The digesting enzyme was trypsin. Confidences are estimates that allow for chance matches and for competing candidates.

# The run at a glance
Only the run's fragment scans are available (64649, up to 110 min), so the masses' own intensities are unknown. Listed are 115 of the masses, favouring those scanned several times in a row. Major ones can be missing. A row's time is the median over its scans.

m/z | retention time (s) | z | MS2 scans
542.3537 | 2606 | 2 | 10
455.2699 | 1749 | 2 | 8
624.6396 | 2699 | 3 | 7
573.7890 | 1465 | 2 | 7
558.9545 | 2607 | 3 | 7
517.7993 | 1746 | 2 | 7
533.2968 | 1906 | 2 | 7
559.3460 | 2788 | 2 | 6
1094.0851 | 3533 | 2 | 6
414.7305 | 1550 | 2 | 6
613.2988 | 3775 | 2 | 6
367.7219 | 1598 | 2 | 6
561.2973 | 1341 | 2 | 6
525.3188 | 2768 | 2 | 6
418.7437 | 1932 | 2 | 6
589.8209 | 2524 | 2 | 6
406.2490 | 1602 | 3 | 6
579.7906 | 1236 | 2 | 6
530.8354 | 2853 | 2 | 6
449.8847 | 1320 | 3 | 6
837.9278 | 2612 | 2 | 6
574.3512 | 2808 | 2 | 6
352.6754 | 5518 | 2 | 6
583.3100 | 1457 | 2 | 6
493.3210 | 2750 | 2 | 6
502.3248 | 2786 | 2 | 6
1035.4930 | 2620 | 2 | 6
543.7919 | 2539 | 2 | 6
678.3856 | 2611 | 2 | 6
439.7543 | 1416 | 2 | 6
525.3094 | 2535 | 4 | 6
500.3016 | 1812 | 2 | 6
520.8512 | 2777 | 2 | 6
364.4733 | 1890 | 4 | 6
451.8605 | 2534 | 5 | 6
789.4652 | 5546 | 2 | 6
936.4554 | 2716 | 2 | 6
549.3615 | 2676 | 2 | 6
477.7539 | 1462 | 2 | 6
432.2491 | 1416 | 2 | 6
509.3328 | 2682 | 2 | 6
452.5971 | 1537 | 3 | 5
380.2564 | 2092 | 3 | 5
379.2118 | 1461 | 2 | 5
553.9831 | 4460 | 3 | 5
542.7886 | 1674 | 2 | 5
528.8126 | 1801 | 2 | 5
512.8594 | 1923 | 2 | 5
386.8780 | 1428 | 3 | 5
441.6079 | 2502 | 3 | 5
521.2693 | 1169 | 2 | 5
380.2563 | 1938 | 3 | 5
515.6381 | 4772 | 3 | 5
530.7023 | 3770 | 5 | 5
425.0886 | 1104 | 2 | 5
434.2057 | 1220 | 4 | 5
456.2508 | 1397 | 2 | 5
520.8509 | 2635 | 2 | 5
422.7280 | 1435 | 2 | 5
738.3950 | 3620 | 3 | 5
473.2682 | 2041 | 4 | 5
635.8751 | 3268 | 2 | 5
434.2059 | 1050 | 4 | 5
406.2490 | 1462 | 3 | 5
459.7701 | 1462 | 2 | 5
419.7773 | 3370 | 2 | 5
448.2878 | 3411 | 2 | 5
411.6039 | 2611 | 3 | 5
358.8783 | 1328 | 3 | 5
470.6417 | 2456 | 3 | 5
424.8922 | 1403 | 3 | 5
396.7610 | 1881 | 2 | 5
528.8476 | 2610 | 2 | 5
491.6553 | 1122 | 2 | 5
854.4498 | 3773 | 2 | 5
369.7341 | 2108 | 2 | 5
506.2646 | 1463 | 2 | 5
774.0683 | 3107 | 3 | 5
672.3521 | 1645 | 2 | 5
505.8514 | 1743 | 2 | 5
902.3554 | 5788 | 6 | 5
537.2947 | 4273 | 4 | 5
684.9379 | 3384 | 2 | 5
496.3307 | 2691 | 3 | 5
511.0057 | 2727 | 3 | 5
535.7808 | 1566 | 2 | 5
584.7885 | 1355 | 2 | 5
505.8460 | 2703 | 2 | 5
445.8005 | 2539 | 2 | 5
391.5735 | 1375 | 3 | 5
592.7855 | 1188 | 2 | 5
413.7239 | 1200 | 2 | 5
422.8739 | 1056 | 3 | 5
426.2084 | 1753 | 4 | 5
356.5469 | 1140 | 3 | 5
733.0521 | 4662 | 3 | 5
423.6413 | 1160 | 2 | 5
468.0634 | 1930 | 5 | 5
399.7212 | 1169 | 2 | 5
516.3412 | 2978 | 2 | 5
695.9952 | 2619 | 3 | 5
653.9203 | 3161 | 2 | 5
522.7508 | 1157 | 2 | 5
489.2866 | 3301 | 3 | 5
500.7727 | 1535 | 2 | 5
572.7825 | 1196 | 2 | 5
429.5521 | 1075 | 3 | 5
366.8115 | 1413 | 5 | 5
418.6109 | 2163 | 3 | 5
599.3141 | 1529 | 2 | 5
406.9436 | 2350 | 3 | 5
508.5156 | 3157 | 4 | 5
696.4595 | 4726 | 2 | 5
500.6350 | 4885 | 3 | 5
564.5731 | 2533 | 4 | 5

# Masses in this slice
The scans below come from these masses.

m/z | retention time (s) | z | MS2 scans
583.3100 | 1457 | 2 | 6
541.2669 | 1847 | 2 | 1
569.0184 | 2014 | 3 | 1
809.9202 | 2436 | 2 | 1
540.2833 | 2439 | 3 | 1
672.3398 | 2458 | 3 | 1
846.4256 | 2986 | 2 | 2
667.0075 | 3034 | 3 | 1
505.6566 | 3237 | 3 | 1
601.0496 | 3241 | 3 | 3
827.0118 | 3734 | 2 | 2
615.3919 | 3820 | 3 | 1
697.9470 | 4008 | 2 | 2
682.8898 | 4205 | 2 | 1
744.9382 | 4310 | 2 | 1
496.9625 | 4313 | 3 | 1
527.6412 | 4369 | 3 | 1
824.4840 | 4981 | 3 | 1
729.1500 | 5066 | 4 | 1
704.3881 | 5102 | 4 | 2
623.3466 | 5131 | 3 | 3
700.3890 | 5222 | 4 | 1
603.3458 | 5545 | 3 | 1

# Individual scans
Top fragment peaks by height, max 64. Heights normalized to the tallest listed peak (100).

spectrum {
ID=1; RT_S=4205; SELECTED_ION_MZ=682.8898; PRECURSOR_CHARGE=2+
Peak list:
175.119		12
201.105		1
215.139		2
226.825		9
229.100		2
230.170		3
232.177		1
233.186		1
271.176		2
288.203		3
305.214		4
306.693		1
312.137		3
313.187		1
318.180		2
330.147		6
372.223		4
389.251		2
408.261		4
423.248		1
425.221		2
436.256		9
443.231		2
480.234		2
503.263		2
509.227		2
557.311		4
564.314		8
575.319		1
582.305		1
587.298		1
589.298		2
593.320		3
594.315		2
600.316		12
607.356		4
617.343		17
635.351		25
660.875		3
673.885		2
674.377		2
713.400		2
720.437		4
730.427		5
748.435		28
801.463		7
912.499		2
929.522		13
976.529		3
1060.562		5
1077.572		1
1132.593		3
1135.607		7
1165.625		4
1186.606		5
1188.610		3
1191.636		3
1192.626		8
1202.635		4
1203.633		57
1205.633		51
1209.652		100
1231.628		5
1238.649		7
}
Suggested sequence: [TMTpro]-MQAIPMTLR (confidence 99%)
What each peak is: y1 (175.119) | y2-NH3 (271.176) | y2 (288.203) | intact tag (305.214) | internal-PMT-H2O (312.137) | internal-QAI (313.187) | internal-PMT (330.147) | y3-NH3 (372.223) | y3 (389.251) | a1 (408.261) | b1 (436.256) | internal-IPMT (443.231) | y4-NH3 (503.263) | b2 (564.314) | y5-NH3 (600.316) | a3 (607.356) | y5 (617.343) | b3 (635.351) | p-H2O++ (673.885) | p-NH3++ (674.377) | y6-NH3 (713.400) | a4 (720.437) | y6 (730.427) | b4 (748.435) | y7 (801.463) | y8-NH3 (912.499) | y8 (929.522) | b6 (976.529) | b7 (1077.572)

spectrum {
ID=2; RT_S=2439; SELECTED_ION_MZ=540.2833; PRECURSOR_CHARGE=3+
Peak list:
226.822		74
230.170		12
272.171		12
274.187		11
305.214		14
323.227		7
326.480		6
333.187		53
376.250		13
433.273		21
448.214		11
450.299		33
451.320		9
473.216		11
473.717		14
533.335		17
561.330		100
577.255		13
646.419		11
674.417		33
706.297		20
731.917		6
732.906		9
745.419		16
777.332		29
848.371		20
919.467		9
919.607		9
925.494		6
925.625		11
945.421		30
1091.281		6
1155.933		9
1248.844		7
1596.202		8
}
Suggested sequence: [TMTpro]-AGQLPAAEEN[Deamidated]GTR (confidence 99%)
What each peak is: intact tag (305.214) | y3 (333.187) | b1 (376.250) | b2 (433.273) | y4 (448.214) | y9++ (473.216) | a3 (533.335) | b3 (561.330) | y5 (577.255) | a4 (646.419) | b4 (674.417) | y6 (706.297) | y7 (777.332) | y8 (848.371) | y9 (945.421)

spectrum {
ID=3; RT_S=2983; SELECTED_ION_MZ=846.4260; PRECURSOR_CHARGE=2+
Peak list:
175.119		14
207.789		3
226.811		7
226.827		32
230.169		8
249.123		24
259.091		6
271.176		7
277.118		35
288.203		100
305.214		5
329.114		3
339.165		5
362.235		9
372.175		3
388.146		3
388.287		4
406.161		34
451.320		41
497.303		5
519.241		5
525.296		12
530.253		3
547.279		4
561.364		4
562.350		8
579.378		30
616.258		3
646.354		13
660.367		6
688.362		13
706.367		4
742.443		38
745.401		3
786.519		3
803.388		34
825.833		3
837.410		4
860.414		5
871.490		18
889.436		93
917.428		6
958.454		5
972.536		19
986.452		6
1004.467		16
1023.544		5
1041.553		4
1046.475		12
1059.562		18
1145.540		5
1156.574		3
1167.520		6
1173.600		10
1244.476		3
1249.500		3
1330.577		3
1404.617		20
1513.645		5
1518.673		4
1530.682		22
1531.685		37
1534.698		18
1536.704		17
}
Suggested sequence: FEELNSTEYQK[TMTpro] (confidence 99%)
What each peak is: a2 (249.123) | b2 (277.118) | intact tag (305.214) | internal-EEL (372.175) | b3-H2O (388.146) | b3 (406.161) | y1 (451.320) | b4 (519.241) | y2-H2O (561.364) | y2-NH3 (562.350) | y2 (579.378) | b5-NH3 (616.258) | y3 (742.443) | p-H2O++ (837.410) | y4 (871.490) | y5 (972.536) | y6-H2O (1041.553) | y6 (1059.562) | y7-NH3 (1156.574) | y7 (1173.600)

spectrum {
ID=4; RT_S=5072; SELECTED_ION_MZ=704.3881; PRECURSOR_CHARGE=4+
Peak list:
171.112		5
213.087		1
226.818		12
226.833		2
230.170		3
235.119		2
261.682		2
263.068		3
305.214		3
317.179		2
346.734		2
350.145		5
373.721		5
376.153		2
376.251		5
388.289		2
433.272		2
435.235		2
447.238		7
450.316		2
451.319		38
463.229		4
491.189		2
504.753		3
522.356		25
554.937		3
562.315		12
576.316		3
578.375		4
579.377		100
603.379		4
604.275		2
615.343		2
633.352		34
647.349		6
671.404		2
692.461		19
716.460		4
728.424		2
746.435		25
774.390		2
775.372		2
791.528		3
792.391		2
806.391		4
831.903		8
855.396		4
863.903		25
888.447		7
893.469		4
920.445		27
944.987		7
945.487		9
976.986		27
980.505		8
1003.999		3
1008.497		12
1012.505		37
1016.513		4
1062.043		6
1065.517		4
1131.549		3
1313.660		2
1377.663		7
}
Suggested sequence: [TMTpro]-AGEALM[Oxidation]DGPTNPHDILAVLGAK[TMTpro] (confidence 99%)
What each peak is: internal-AV (171.112) | internal-PH (235.119) | y2++ (261.682) | internal-M[Oxidation]D (263.068) | intact tag (305.214) | y4++ (346.734) | internal-PHD (350.145) | internal-LM[Oxidation]D (376.153) | b1 (376.251) | b2 (433.272) | y1 (451.319) | internal-PHDI (463.229) | y2 (522.356) | b3 (562.315) | internal-PHDIL (576.316) | y3 (579.377) | b4-H2O (615.343) | b4 (633.352) | internal-PHDILA (647.349) | y4 (692.461) | b5-H2O (728.424) | b5 (746.435) | y5 (791.528) | b13++ (806.391) | b14-NH3++ (855.396) | b14++ (863.903) | b6 (893.469) | b15++ (920.445) | b16++ (976.986) | a7 (980.505) | b17-NH3++ (1003.999) | b7 (1008.497) | b17++ (1012.505) | b18++ (1062.043) | b8 (1065.517) | b11-CH4SO (1313.660) | b11 (1377.663)

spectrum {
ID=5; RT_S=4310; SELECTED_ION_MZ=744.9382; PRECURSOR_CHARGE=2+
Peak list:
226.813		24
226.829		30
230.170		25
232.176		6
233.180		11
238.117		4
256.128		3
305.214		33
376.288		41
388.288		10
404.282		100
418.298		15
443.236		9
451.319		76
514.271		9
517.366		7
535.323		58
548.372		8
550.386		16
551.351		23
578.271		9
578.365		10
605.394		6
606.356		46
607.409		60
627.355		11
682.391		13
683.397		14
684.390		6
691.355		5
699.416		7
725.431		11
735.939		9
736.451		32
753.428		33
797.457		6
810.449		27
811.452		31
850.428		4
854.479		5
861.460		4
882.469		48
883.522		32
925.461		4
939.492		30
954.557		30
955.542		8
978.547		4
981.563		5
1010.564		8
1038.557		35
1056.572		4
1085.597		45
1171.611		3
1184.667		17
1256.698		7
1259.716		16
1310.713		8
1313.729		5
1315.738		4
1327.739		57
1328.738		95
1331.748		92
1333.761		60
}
Suggested sequence: [TMTpro]-VMAFEGVK[TMTpro] (confidence 99%)
What each peak is: intact tag (305.214) | a1 (376.288) | b1 (404.282) | y1 (451.319) | b2 (535.323) | y2 (550.386) | a3 (578.365) | b3 (606.356) | y3 (607.409) | a4 (725.431) | p-H2O++ (735.939) | y4 (736.451) | b4 (753.428) | a5 (854.479) | b5 (882.469) | y5 (883.522) | b6 (939.492) | y6 (954.557) | a7 (1010.564) | b7 (1038.557) | y7 (1085.597)

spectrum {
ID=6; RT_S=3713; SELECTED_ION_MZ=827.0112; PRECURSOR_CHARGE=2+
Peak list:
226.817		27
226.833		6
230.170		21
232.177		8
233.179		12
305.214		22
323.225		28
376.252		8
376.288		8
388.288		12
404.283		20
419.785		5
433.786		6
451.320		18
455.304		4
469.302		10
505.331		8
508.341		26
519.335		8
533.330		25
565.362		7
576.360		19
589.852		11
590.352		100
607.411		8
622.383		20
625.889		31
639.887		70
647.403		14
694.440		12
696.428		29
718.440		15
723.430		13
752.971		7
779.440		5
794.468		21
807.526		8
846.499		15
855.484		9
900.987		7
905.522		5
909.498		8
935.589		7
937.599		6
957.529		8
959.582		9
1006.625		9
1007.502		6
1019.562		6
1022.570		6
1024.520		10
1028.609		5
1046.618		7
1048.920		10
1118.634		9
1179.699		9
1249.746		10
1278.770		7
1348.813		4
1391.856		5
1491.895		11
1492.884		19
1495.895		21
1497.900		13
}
Suggested sequence: [TMTpro]-VTAAAQLSVGK[TMTpro] (confidence 99%)
What each peak is: intact tag (305.214) | a1 (376.288) | b1 (404.283) | y1 (451.320) | b2 (505.331) | y2 (508.341) | b3 (576.360) | y3 (607.411) | b4 (647.403) | y4 (694.440) | b5 (718.440) | y5 (807.526) | b6 (846.499) | y6 (935.589) | b7 (959.582) | y7 (1006.625) | b8-H2O (1028.609) | b8 (1046.618) | y10 (1249.746)

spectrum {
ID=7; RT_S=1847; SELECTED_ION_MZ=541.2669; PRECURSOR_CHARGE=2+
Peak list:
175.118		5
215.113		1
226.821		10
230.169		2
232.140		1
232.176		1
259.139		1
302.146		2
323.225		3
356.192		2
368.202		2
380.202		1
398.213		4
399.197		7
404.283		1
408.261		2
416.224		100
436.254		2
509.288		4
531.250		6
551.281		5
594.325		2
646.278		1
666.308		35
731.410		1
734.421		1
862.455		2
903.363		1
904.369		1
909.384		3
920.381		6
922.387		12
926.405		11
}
Suggested sequence: [TMTpro]-MDDPSGR (confidence 99%)
What each peak is: y1 (175.118) | y2-NH3 (215.113) | y2 (232.140) | y3-NH3 (302.146) | y4-H2O (398.213) | y4-NH3 (399.197) | a1 (408.261) | y4 (416.224) | b1 (436.254) | y5 (531.250) | b2 (551.281) | y6 (646.278) | b3 (666.308)

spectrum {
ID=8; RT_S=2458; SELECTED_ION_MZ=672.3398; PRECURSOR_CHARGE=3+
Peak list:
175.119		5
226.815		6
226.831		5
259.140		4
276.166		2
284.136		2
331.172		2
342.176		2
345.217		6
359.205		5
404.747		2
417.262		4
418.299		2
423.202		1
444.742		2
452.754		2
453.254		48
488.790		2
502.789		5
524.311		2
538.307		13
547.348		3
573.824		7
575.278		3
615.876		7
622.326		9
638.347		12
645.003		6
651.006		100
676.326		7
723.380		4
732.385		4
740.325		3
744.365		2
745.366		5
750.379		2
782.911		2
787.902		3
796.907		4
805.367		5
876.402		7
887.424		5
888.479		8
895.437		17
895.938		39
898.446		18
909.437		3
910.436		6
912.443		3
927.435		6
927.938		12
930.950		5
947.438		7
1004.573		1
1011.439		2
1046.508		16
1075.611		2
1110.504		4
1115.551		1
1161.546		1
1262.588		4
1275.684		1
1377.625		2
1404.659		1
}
Suggested sequence: [TMTpro]-IRDTDVAAETSEM[Oxidation]TR (confidence 99%)
What each peak is: y1 (175.119) | y2-NH3 (259.140) | y2 (276.166) | b3++ (345.217) | y3-CH4SO (359.205) | b1 (418.299) | y3 (423.202) | b5-NH3++ (444.742) | b5++ (453.254) | b6++ (502.789) | b7++ (538.307) | b8++ (573.824) | y5-CH4SO (575.278) | b9++ (638.347) | p-CH4SO+++ (651.006) | y6-CH4SO (676.326) | b11-H2O++ (723.380) | b11++ (732.385) | y6 (740.325) | b12-H2O++ (787.902) | b12++ (796.907) | y7-CH4SO (805.367) | y8-CH4SO (876.402) | b5-NH3 (888.479) | b14-NH3++ (912.443) | y9-CH4SO (947.438) | b6 (1004.573) | y9 (1011.439) | y10-CH4SO (1046.508) | b7 (1075.611) | y10 (1110.504) | y12-CH4SO (1262.588) | b9 (1275.684)

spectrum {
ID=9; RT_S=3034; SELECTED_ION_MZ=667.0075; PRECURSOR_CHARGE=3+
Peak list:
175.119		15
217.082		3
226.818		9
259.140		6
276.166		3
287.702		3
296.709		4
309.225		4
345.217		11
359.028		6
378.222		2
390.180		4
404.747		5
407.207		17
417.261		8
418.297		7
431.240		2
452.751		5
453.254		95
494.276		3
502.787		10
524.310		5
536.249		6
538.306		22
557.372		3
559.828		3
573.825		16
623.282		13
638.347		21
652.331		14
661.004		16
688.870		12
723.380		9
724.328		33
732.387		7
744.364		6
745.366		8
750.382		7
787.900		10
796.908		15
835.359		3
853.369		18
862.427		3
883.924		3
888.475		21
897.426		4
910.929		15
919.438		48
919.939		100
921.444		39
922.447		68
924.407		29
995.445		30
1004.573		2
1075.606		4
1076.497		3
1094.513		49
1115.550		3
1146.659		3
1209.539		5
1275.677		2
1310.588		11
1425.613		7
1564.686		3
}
Against scan 8, this peptide measures about 16.00 Da lighter. Shared peaks include scan 8's b7++, b8++, b9, b9++, b11++, b12++, y1 and y2. Moved by the same mass: scan 8's y3 to 407.207, y6 to 724.328, y9 to 995.445, y10 to 1094.513.
Suggested sequence: [TMTpro]-IRDTDVAAETSEMTR (confidence 99%)
What each peak is: y1 (175.119) | internal-DT (217.082) | y2-NH3 (259.140) | y2 (276.166) | b2++ (287.702) | b3++ (345.217) | y3-NH3 (390.180) | y3 (407.207) | b1 (418.297) | b5++ (453.254) | b6-NH3++ (494.276) | b6++ (502.787) | y4 (536.249) | b7++ (538.306) | b2-NH3 (557.372) | b8++ (573.825) | y5 (623.282) | b9++ (638.347) | p-H2O+++ (661.004) | b10++ (688.870) | b11-H2O++ (723.380) | y6 (724.328) | b11++ (732.387) | b12-H2O++ (787.900) | b12++ (796.908) | y7-H2O (835.359) | y7 (853.369) | b13++ (862.427) | b5-NH3 (888.475) | y8 (924.407) | y9 (995.445) | b6 (1004.573) | b7 (1075.606) | y10-H2O (1076.497) | y10 (1094.513) | y11 (1209.539) | b9 (1275.677) | y12 (1310.588) | y13 (1425.613) | y14-NH3 (1564.686)

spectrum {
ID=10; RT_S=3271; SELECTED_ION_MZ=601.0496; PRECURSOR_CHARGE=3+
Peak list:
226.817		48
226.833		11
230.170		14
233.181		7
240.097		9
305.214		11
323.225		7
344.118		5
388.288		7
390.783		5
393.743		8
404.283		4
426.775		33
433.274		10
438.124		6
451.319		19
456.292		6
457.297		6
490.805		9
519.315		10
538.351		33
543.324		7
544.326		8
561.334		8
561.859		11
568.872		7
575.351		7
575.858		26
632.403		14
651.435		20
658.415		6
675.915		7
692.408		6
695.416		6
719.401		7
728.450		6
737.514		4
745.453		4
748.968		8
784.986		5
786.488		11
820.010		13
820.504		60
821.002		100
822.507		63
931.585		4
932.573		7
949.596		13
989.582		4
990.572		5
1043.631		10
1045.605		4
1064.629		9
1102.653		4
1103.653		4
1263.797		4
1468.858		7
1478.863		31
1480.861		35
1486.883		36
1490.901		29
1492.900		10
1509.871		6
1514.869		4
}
Suggested sequence: [TMTpro]-K[TMTpro]DQGLLSK[TMTpro] (confidence 99%)
What each peak is: intact tag (305.214) | b2++ (426.775) | y1 (451.319) | b3++ (490.805) | b4++ (519.315) | y2 (538.351) | b5++ (575.858) | b6++ (632.403) | y3 (651.435) | b7++ (675.915) | b1 (737.514) | y6-H2O (931.585) | y6-NH3 (932.573) | y6 (949.596) | y7 (1064.629) | b6 (1263.797)

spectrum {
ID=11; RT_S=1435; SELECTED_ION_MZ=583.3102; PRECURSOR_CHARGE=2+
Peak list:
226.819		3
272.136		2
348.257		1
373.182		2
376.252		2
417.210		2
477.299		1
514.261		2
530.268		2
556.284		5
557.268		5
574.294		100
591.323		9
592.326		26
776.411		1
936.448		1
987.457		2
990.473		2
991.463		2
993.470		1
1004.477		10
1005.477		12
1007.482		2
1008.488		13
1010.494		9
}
Suggested sequence: [TMTpro]-ATDPSTGGR (confidence 99%)
What each peak is: y3-NH3 (272.136) | a1 (348.257) | y4-NH3 (373.182) | b1 (376.252) | b2 (477.299) | y6-H2O (556.284) | y6-NH3 (557.268) | y6 (574.294) | b3 (592.326) | b5 (776.411)

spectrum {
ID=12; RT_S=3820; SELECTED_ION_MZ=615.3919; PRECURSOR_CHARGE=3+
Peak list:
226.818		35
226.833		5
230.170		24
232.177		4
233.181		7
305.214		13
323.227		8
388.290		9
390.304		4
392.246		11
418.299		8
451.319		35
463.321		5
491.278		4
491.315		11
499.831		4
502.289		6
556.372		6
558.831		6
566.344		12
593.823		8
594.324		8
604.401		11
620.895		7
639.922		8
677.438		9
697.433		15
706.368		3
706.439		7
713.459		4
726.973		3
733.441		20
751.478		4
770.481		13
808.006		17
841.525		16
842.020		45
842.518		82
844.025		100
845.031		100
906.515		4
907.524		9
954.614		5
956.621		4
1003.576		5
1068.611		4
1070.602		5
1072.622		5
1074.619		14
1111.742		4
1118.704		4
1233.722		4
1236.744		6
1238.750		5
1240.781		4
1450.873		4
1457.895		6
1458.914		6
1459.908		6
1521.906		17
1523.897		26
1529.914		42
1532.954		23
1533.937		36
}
Suggested sequence: [TMTpro]-SVLELK[TMTpro]DK[TMTpro] (confidence 99%)
What each peak is: intact tag (305.214) | b1 (392.246) | y1 (451.319) | a2 (463.321) | b2 (491.315) | y3++ (499.831) | y4++ (556.372) | y2 (566.344) | b3 (604.401) | y5++ (620.895) | b6++ (639.922) | y6++ (677.438) | b7++ (697.433) | y7++ (726.973) | b4 (733.441) | y4 (1111.742) | y5 (1240.781)

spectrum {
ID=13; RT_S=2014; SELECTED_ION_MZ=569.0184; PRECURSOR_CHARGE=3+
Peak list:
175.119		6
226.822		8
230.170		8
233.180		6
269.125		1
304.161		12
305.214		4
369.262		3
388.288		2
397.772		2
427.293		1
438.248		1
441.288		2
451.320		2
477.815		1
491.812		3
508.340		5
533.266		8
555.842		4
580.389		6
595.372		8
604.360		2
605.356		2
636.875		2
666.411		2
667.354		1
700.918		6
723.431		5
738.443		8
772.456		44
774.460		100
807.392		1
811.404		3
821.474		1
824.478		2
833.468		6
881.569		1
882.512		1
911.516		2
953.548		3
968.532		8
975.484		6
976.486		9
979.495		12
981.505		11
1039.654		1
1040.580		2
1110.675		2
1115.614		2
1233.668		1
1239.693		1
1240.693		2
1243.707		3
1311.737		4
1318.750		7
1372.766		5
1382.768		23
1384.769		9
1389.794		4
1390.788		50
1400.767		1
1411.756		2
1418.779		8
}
Suggested sequence: [TMTpro]-K[TMTpro]GSTGASGK[TMTpro] (confidence 90%)
What each peak is: intact tag (305.214) | b1++ (369.262) | b2++ (397.772) | b3++ (441.288) | y1 (451.320) | b4++ (491.812) | y2 (508.340) | b6++ (555.842) | y3 (595.372) | y4 (666.411) | y5 (723.431) | y6 (824.478) | b3 (881.569) | y7 (911.516) | y8 (968.532) | b6 (1110.675)

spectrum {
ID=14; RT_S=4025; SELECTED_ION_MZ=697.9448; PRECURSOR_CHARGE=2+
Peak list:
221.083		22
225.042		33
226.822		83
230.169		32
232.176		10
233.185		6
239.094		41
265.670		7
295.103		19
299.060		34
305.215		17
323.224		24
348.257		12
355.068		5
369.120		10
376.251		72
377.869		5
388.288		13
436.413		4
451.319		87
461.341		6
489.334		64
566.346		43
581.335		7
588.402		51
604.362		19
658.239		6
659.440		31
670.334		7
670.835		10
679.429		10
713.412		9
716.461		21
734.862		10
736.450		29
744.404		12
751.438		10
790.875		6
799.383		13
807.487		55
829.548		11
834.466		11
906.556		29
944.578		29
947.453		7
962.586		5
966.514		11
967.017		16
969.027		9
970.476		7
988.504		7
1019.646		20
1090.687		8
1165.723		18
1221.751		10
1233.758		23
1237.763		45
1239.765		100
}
Suggested sequence: [TMTpro]-ALVAGLDK[TMTpro] (confidence 99%)
What each peak is: intact tag (305.215) | a1 (348.257) | b1 (376.251) | y1 (451.319) | a2 (461.341) | b2 (489.334) | y2 (566.346) | b3 (588.402) | b4 (659.440) | y3 (679.429) | b5 (716.461) | y4 (736.450) | y5 (807.487) | b6 (829.548) | y6 (906.556) | b7 (944.578) | y7 (1019.646)

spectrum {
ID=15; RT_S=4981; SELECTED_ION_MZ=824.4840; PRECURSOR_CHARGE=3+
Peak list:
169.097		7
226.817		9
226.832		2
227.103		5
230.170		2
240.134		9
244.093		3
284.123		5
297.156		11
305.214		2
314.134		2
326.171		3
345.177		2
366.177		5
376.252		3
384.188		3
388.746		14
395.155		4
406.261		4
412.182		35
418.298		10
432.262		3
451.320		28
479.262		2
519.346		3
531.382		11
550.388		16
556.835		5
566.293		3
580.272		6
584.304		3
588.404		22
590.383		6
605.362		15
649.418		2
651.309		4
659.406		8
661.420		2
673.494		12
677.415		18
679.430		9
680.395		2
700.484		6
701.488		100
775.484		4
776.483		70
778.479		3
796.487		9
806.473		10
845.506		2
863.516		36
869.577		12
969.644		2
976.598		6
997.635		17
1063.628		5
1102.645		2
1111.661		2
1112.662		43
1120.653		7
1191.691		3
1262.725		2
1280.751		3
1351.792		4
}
Suggested sequence: [TMTpro]-LLGLPAQDPAAGSLSPEVK[TMTpro] (confidence 99%)
What each peak is: internal-PA (169.097) | internal-PE (227.103) | internal-PAA (240.134) | internal-QD (244.093) | internal-DPA (284.123) | internal-PAQ (297.156) | intact tag (305.214) | internal-SPE (314.134) | internal-PEV (326.171) | internal-GSLS (345.177) | internal-PAAGS (384.188) | y4++ (388.746) | internal-PAQD (412.182) | b1 (418.298) | y5++ (432.262) | y1 (451.320) | b2 (531.382) | y2 (550.388) | internal-PAQDPA (580.272) | b3 (588.404) | y3-H2O (661.420) | a4 (673.494) | y3 (679.430) | y11++ (680.395) | b4 (701.488) | y4 (776.483) | y5-H2O (845.506) | y5 (863.516) | b6 (869.577) | a7 (969.644) | y6 (976.598) | b7 (997.635) | y7 (1063.628) | y8-H2O (1102.645) | b8 (1112.662) | y8 (1120.653) | y9 (1191.691) | y10 (1262.725) | b10 (1280.751) | b11 (1351.792)

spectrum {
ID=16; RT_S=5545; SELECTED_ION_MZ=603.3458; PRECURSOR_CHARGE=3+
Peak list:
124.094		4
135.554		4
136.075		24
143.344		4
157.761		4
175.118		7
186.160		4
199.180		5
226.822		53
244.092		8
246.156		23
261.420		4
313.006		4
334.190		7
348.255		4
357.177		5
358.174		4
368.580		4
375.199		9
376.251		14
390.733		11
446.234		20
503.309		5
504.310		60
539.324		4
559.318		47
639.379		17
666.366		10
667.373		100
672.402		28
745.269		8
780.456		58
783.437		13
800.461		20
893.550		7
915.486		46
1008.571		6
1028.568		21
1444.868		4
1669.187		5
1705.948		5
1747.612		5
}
Suggested sequence: [TMTpro]-AQYLIDQLLAEAR (confidence 99%)
What each peak is: imm(Y) (136.075) | y1 (175.118) | internal-DQ (244.092) | y2 (246.156) | a1 (348.255) | internal-IDQ (357.177) | y3-NH3 (358.174) | y3 (375.199) | b1 (376.251) | y4 (446.234) | b2 (504.310) | y5 (559.318) | a3 (639.379) | b3 (667.373) | y6 (672.402) | b4 (780.456) | y7-NH3 (783.437) | y7 (800.461) | y8 (915.486) | b6 (1008.571) | y9 (1028.568)

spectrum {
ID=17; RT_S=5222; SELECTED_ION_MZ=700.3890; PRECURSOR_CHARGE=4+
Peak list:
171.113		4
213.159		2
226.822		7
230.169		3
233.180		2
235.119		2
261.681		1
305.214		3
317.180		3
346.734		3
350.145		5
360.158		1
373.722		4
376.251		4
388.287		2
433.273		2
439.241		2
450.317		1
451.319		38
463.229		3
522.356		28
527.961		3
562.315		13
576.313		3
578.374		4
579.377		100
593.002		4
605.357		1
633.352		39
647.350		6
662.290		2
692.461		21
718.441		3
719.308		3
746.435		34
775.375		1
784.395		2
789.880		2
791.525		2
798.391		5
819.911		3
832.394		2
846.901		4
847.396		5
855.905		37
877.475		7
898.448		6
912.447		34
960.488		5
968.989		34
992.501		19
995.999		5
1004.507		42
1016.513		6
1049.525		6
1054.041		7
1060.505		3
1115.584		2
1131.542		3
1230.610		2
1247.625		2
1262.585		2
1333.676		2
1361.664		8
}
Relative to scan 4, this peptide measures about 16.00 Da lighter. The peaks in common include that scan's b5, y1, y2, y2++, y3, y4, y4++ and y5. Moved by the same mass, divided by the ion's charge: that scan's b6 to 877.475, b7 to 992.501, b8 to 1049.525, b11 to 1361.664, b13++ to 798.391.
Suggested sequence: [TMTpro]-AGEALMDGPTNPHDILAVLGAK[TMTpro] (confidence 99%)
What each peak is: internal-AV (171.113) | internal-VL (213.159) | internal-PH (235.119) | y2++ (261.681) | intact tag (305.214) | y4++ (346.734) | internal-PHD (350.145) | internal-LMD (360.158) | b1 (376.251) | b2 (433.273) | y1 (451.319) | internal-PHDI (463.229) | y2 (522.356) | b3 (562.315) | internal-PHDIL (576.313) | y3 (579.377) | a4 (605.357) | b4 (633.352) | internal-PHDILA (647.350) | internal-PTNPHD (662.290) | y4 (692.461) | a5 (718.441) | b5 (746.435) | b13-NH3++ (789.880) | y5 (791.525) | b13++ (798.391) | b14-H2O++ (846.901) | b14-NH3++ (847.396) | b14++ (855.905) | b6 (877.475) | b15++ (912.447) | b16++ (968.989) | b7 (992.501) | b17-NH3++ (995.999) | b17++ (1004.507) | b8 (1049.525) | b18++ (1054.041) | b10 (1247.625) | a11 (1333.676) | b11 (1361.664)

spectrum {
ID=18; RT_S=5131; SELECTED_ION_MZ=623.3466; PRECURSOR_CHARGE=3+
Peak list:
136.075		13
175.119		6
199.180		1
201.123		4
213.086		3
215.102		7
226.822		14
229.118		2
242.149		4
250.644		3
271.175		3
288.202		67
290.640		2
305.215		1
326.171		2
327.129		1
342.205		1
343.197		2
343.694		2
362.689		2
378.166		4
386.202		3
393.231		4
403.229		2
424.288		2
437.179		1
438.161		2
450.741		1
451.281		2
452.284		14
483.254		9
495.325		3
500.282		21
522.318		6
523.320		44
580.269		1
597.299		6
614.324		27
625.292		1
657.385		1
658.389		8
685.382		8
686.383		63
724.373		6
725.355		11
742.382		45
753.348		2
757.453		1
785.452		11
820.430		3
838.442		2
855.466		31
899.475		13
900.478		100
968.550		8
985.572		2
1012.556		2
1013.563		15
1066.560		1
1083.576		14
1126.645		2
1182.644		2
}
Suggested sequence: [TMTpro]-FAYVDILQNPDIR (confidence 99%)
What each peak is: imm(Y) (136.075) | y1 (175.119) | internal-DI-CO (201.123) | internal-PD (213.086) | internal-VD (215.102) | internal-DI (229.118) | internal-LQ (242.149) | y4++ (250.644) | y2-NH3 (271.175) | y2 (288.202) | intact tag (305.215) | internal-PDI (326.171) | internal-NPD (327.129) | internal-DIL (342.205) | y6-H2O++ (362.689) | internal-YVD (378.166) | y3-NH3 (386.202) | y3 (403.229) | a1 (424.288) | b1 (452.284) | y4-NH3 (483.254) | a2 (495.325) | y4 (500.282) | b2 (523.320) | y5-NH3 (597.299) | y5 (614.324) | a3 (658.389) | b3 (686.383) | y6-H2O (724.373) | y6-NH3 (725.355) | y6 (742.382) | a4 (757.453) | b4 (785.452) | y7-NH3 (838.442) | y7 (855.466) | b5 (900.478) | y8 (968.550) | a6 (985.572) | b6 (1013.563) | y9-NH3 (1066.560) | y9 (1083.576) | b7 (1126.645) | y10 (1182.644)

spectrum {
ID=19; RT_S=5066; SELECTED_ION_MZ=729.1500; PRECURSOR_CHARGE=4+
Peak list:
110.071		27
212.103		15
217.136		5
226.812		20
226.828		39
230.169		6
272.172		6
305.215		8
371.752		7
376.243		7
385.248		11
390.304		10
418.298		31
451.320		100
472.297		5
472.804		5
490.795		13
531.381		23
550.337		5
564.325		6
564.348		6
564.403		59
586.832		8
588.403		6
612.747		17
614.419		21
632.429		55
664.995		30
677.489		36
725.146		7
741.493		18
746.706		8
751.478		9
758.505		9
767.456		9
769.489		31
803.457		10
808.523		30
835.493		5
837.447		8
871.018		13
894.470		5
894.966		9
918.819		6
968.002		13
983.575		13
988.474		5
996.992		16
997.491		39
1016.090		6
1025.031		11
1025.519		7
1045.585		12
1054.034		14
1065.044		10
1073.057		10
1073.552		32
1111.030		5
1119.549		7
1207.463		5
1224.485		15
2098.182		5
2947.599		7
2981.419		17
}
Suggested sequence: [TMTpro]-IITHPNFNGNTLDNDIMLIK[TMTpro] + a sodium ion in place of a proton (+21.982 Da) (site open) (confidence 90%)
What each peak is: imm(H) (110.071) | internal-PN (212.103) | intact tag (305.215) | b4-H2O++ (376.243) | b4++ (385.248) | a1 (390.304) | b1 (418.298) | y1 (451.320) | b6++ (490.795) | b2 (531.381) | b7++ (564.325) | y2 (564.403) | y7++ (586.832) | b3-H2O (614.419) | b3 (632.429) | y3 (677.489) | a4 (741.493) | b4-H2O (751.478) | b4 (769.489) | y4 (808.523) | b15-NH3++ (988.474) | b15++ (996.992) | y16++ (1073.057)

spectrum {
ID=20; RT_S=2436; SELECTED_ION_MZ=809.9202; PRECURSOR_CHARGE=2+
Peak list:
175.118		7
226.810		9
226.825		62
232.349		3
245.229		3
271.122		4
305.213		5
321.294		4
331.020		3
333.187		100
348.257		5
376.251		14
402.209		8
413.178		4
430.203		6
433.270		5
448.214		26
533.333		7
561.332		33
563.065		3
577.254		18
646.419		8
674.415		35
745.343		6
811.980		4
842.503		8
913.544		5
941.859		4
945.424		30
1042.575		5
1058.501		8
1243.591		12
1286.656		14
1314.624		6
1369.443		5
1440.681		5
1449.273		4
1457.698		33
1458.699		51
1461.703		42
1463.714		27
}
The same neutral mass as scan 2, at another charge and at about the same time. Shared peaks include that scan's b1, b2, b3, b4, y3, y4, y5 and y9.
Suggested sequence: [TMTpro]-AGQLPAAEEN[Deamidated]GTR (confidence 99%)
What each peak is: y1 (175.118) | intact tag (305.213) | y3 (333.187) | a1 (348.257) | b1 (376.251) | y4-H2O (430.203) | b2 (433.270) | y4 (448.214) | a3 (533.333) | b3 (561.332) | y5 (577.254) | a4 (646.419) | b4 (674.415) | b6 (842.503) | b7 (913.544) | y9 (945.424) | b8 (1042.575) | y10 (1058.501) | y12 (1243.591) | b10 (1286.656)

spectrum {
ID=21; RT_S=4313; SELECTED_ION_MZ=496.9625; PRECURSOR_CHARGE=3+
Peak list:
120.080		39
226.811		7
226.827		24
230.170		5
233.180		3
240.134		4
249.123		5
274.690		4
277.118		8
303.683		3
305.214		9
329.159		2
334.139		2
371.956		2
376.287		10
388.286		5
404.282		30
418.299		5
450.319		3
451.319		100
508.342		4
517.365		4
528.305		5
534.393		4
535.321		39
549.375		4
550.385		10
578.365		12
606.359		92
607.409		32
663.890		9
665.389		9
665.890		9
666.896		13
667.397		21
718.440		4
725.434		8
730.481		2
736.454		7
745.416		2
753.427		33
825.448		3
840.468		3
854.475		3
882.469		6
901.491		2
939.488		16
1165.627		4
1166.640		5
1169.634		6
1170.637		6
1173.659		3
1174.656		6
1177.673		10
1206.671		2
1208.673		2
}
The same neutral mass as scan 5, at another charge and at about the same time. The peaks in common include scan 5's b3, b4, b5, b6, y1, y2, y3 and y4.
Suggested sequence: [TMTpro]-VMAFEGVK[TMTpro] (confidence 99%)
What each peak is: imm(F) (120.080) | internal-FE-CO (249.123) | internal-FE (277.118) | intact tag (305.214) | internal-FEG (334.139) | a1 (376.287) | b1 (404.282) | y1 (451.319) | b2 (535.321) | y2 (550.385) | a3 (578.365) | b3 (606.359) | y3 (607.409) | y4-H2O (718.440) | a4 (725.434) | y4 (736.454) | b4 (753.427) | a5 (854.475) | b5 (882.469) | b6 (939.488)

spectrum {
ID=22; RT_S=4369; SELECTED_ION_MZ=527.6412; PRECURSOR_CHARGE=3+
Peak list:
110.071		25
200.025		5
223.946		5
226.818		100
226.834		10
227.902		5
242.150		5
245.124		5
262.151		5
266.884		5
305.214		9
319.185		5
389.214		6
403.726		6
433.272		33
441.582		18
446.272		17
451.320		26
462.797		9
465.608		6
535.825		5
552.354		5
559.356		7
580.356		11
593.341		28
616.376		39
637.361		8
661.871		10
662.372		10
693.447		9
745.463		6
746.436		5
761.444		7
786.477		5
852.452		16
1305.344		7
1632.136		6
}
Suggested sequence: [TMTpro]-QFGGTGLGLALSR (confidence 99%)
What each peak is: internal-GLA (242.150) | y2-NH3 (245.124) | y2 (262.151) | intact tag (305.214) | b1 (433.272) | y4 (446.272) | y5 (559.356) | y6 (616.376) | b3 (637.361) | y8 (786.477) | b6 (852.452)

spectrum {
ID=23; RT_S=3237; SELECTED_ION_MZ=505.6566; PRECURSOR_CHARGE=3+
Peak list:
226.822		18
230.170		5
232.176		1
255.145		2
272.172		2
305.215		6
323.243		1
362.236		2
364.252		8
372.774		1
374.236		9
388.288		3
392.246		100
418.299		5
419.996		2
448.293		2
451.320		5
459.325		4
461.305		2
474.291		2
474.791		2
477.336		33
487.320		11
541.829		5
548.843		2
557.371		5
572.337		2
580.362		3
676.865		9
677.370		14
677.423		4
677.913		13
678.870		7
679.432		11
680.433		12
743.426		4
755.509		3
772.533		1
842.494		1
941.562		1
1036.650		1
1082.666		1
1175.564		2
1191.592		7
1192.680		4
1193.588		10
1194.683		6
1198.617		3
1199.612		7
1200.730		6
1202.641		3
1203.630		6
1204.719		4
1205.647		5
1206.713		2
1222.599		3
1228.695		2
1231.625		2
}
Suggested sequence: [TMTpro]-RLVVYEK[TMTpro] (confidence 90%)
What each peak is: intact tag (305.215) | y1 (451.320) | b2-NH3 (557.371) | y2 (580.362) | y3 (743.426) | b4-NH3 (755.509) | b4 (772.533) | y4 (842.494) | y5 (941.562)

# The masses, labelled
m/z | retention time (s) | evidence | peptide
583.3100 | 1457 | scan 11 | [TMTpro]-ATDPSTGGR
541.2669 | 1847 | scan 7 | [TMTpro]-MDDPSGR
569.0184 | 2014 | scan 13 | [TMTpro]-K[TMTpro]GSTGASGK[TMTpro]
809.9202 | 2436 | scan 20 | [TMTpro]-AGQLPAAEEN[Deamidated]GTR
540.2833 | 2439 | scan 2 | [TMTpro]-AGQLPAAEEN[Deamidated]GTR
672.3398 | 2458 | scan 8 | [TMTpro]-IRDTDVAAETSEM[Oxidation]TR
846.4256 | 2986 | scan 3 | FEELNSTEYQK[TMTpro]
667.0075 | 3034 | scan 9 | [TMTpro]-IRDTDVAAETSEMTR
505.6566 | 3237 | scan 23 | [TMTpro]-RLVVYEK[TMTpro]
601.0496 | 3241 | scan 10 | [TMTpro]-K[TMTpro]DQGLLSK[TMTpro]
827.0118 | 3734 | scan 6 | [TMTpro]-VTAAAQLSVGK[TMTpro]
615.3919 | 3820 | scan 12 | [TMTpro]-SVLELK[TMTpro]DK[TMTpro]
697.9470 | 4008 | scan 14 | [TMTpro]-ALVAGLDK[TMTpro]
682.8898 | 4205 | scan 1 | [TMTpro]-MQAIPMTLR
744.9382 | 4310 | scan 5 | [TMTpro]-VMAFEGVK[TMTpro]
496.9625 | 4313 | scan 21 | [TMTpro]-VMAFEGVK[TMTpro]
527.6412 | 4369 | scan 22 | [TMTpro]-QFGGTGLGLALSR
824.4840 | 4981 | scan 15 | [TMTpro]-LLGLPAQDPAAGSLSPEVK[TMTpro]
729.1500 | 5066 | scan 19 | [TMTpro]-IITHPNFNGNTLDNDIMLIK[TMTpro] + a sodium ion in place of a proton (+21.982 Da) (site open)
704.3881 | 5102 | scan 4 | [TMTpro]-AGEALM[Oxidation]DGPTNPHDILAVLGAK[TMTpro]
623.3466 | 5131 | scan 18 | [TMTpro]-FAYVDILQNPDIR
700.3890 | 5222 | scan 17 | [TMTpro]-AGEALMDGPTNPHDILAVLGAK[TMTpro]
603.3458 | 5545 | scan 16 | [TMTpro]-AQYLIDQLLAEAR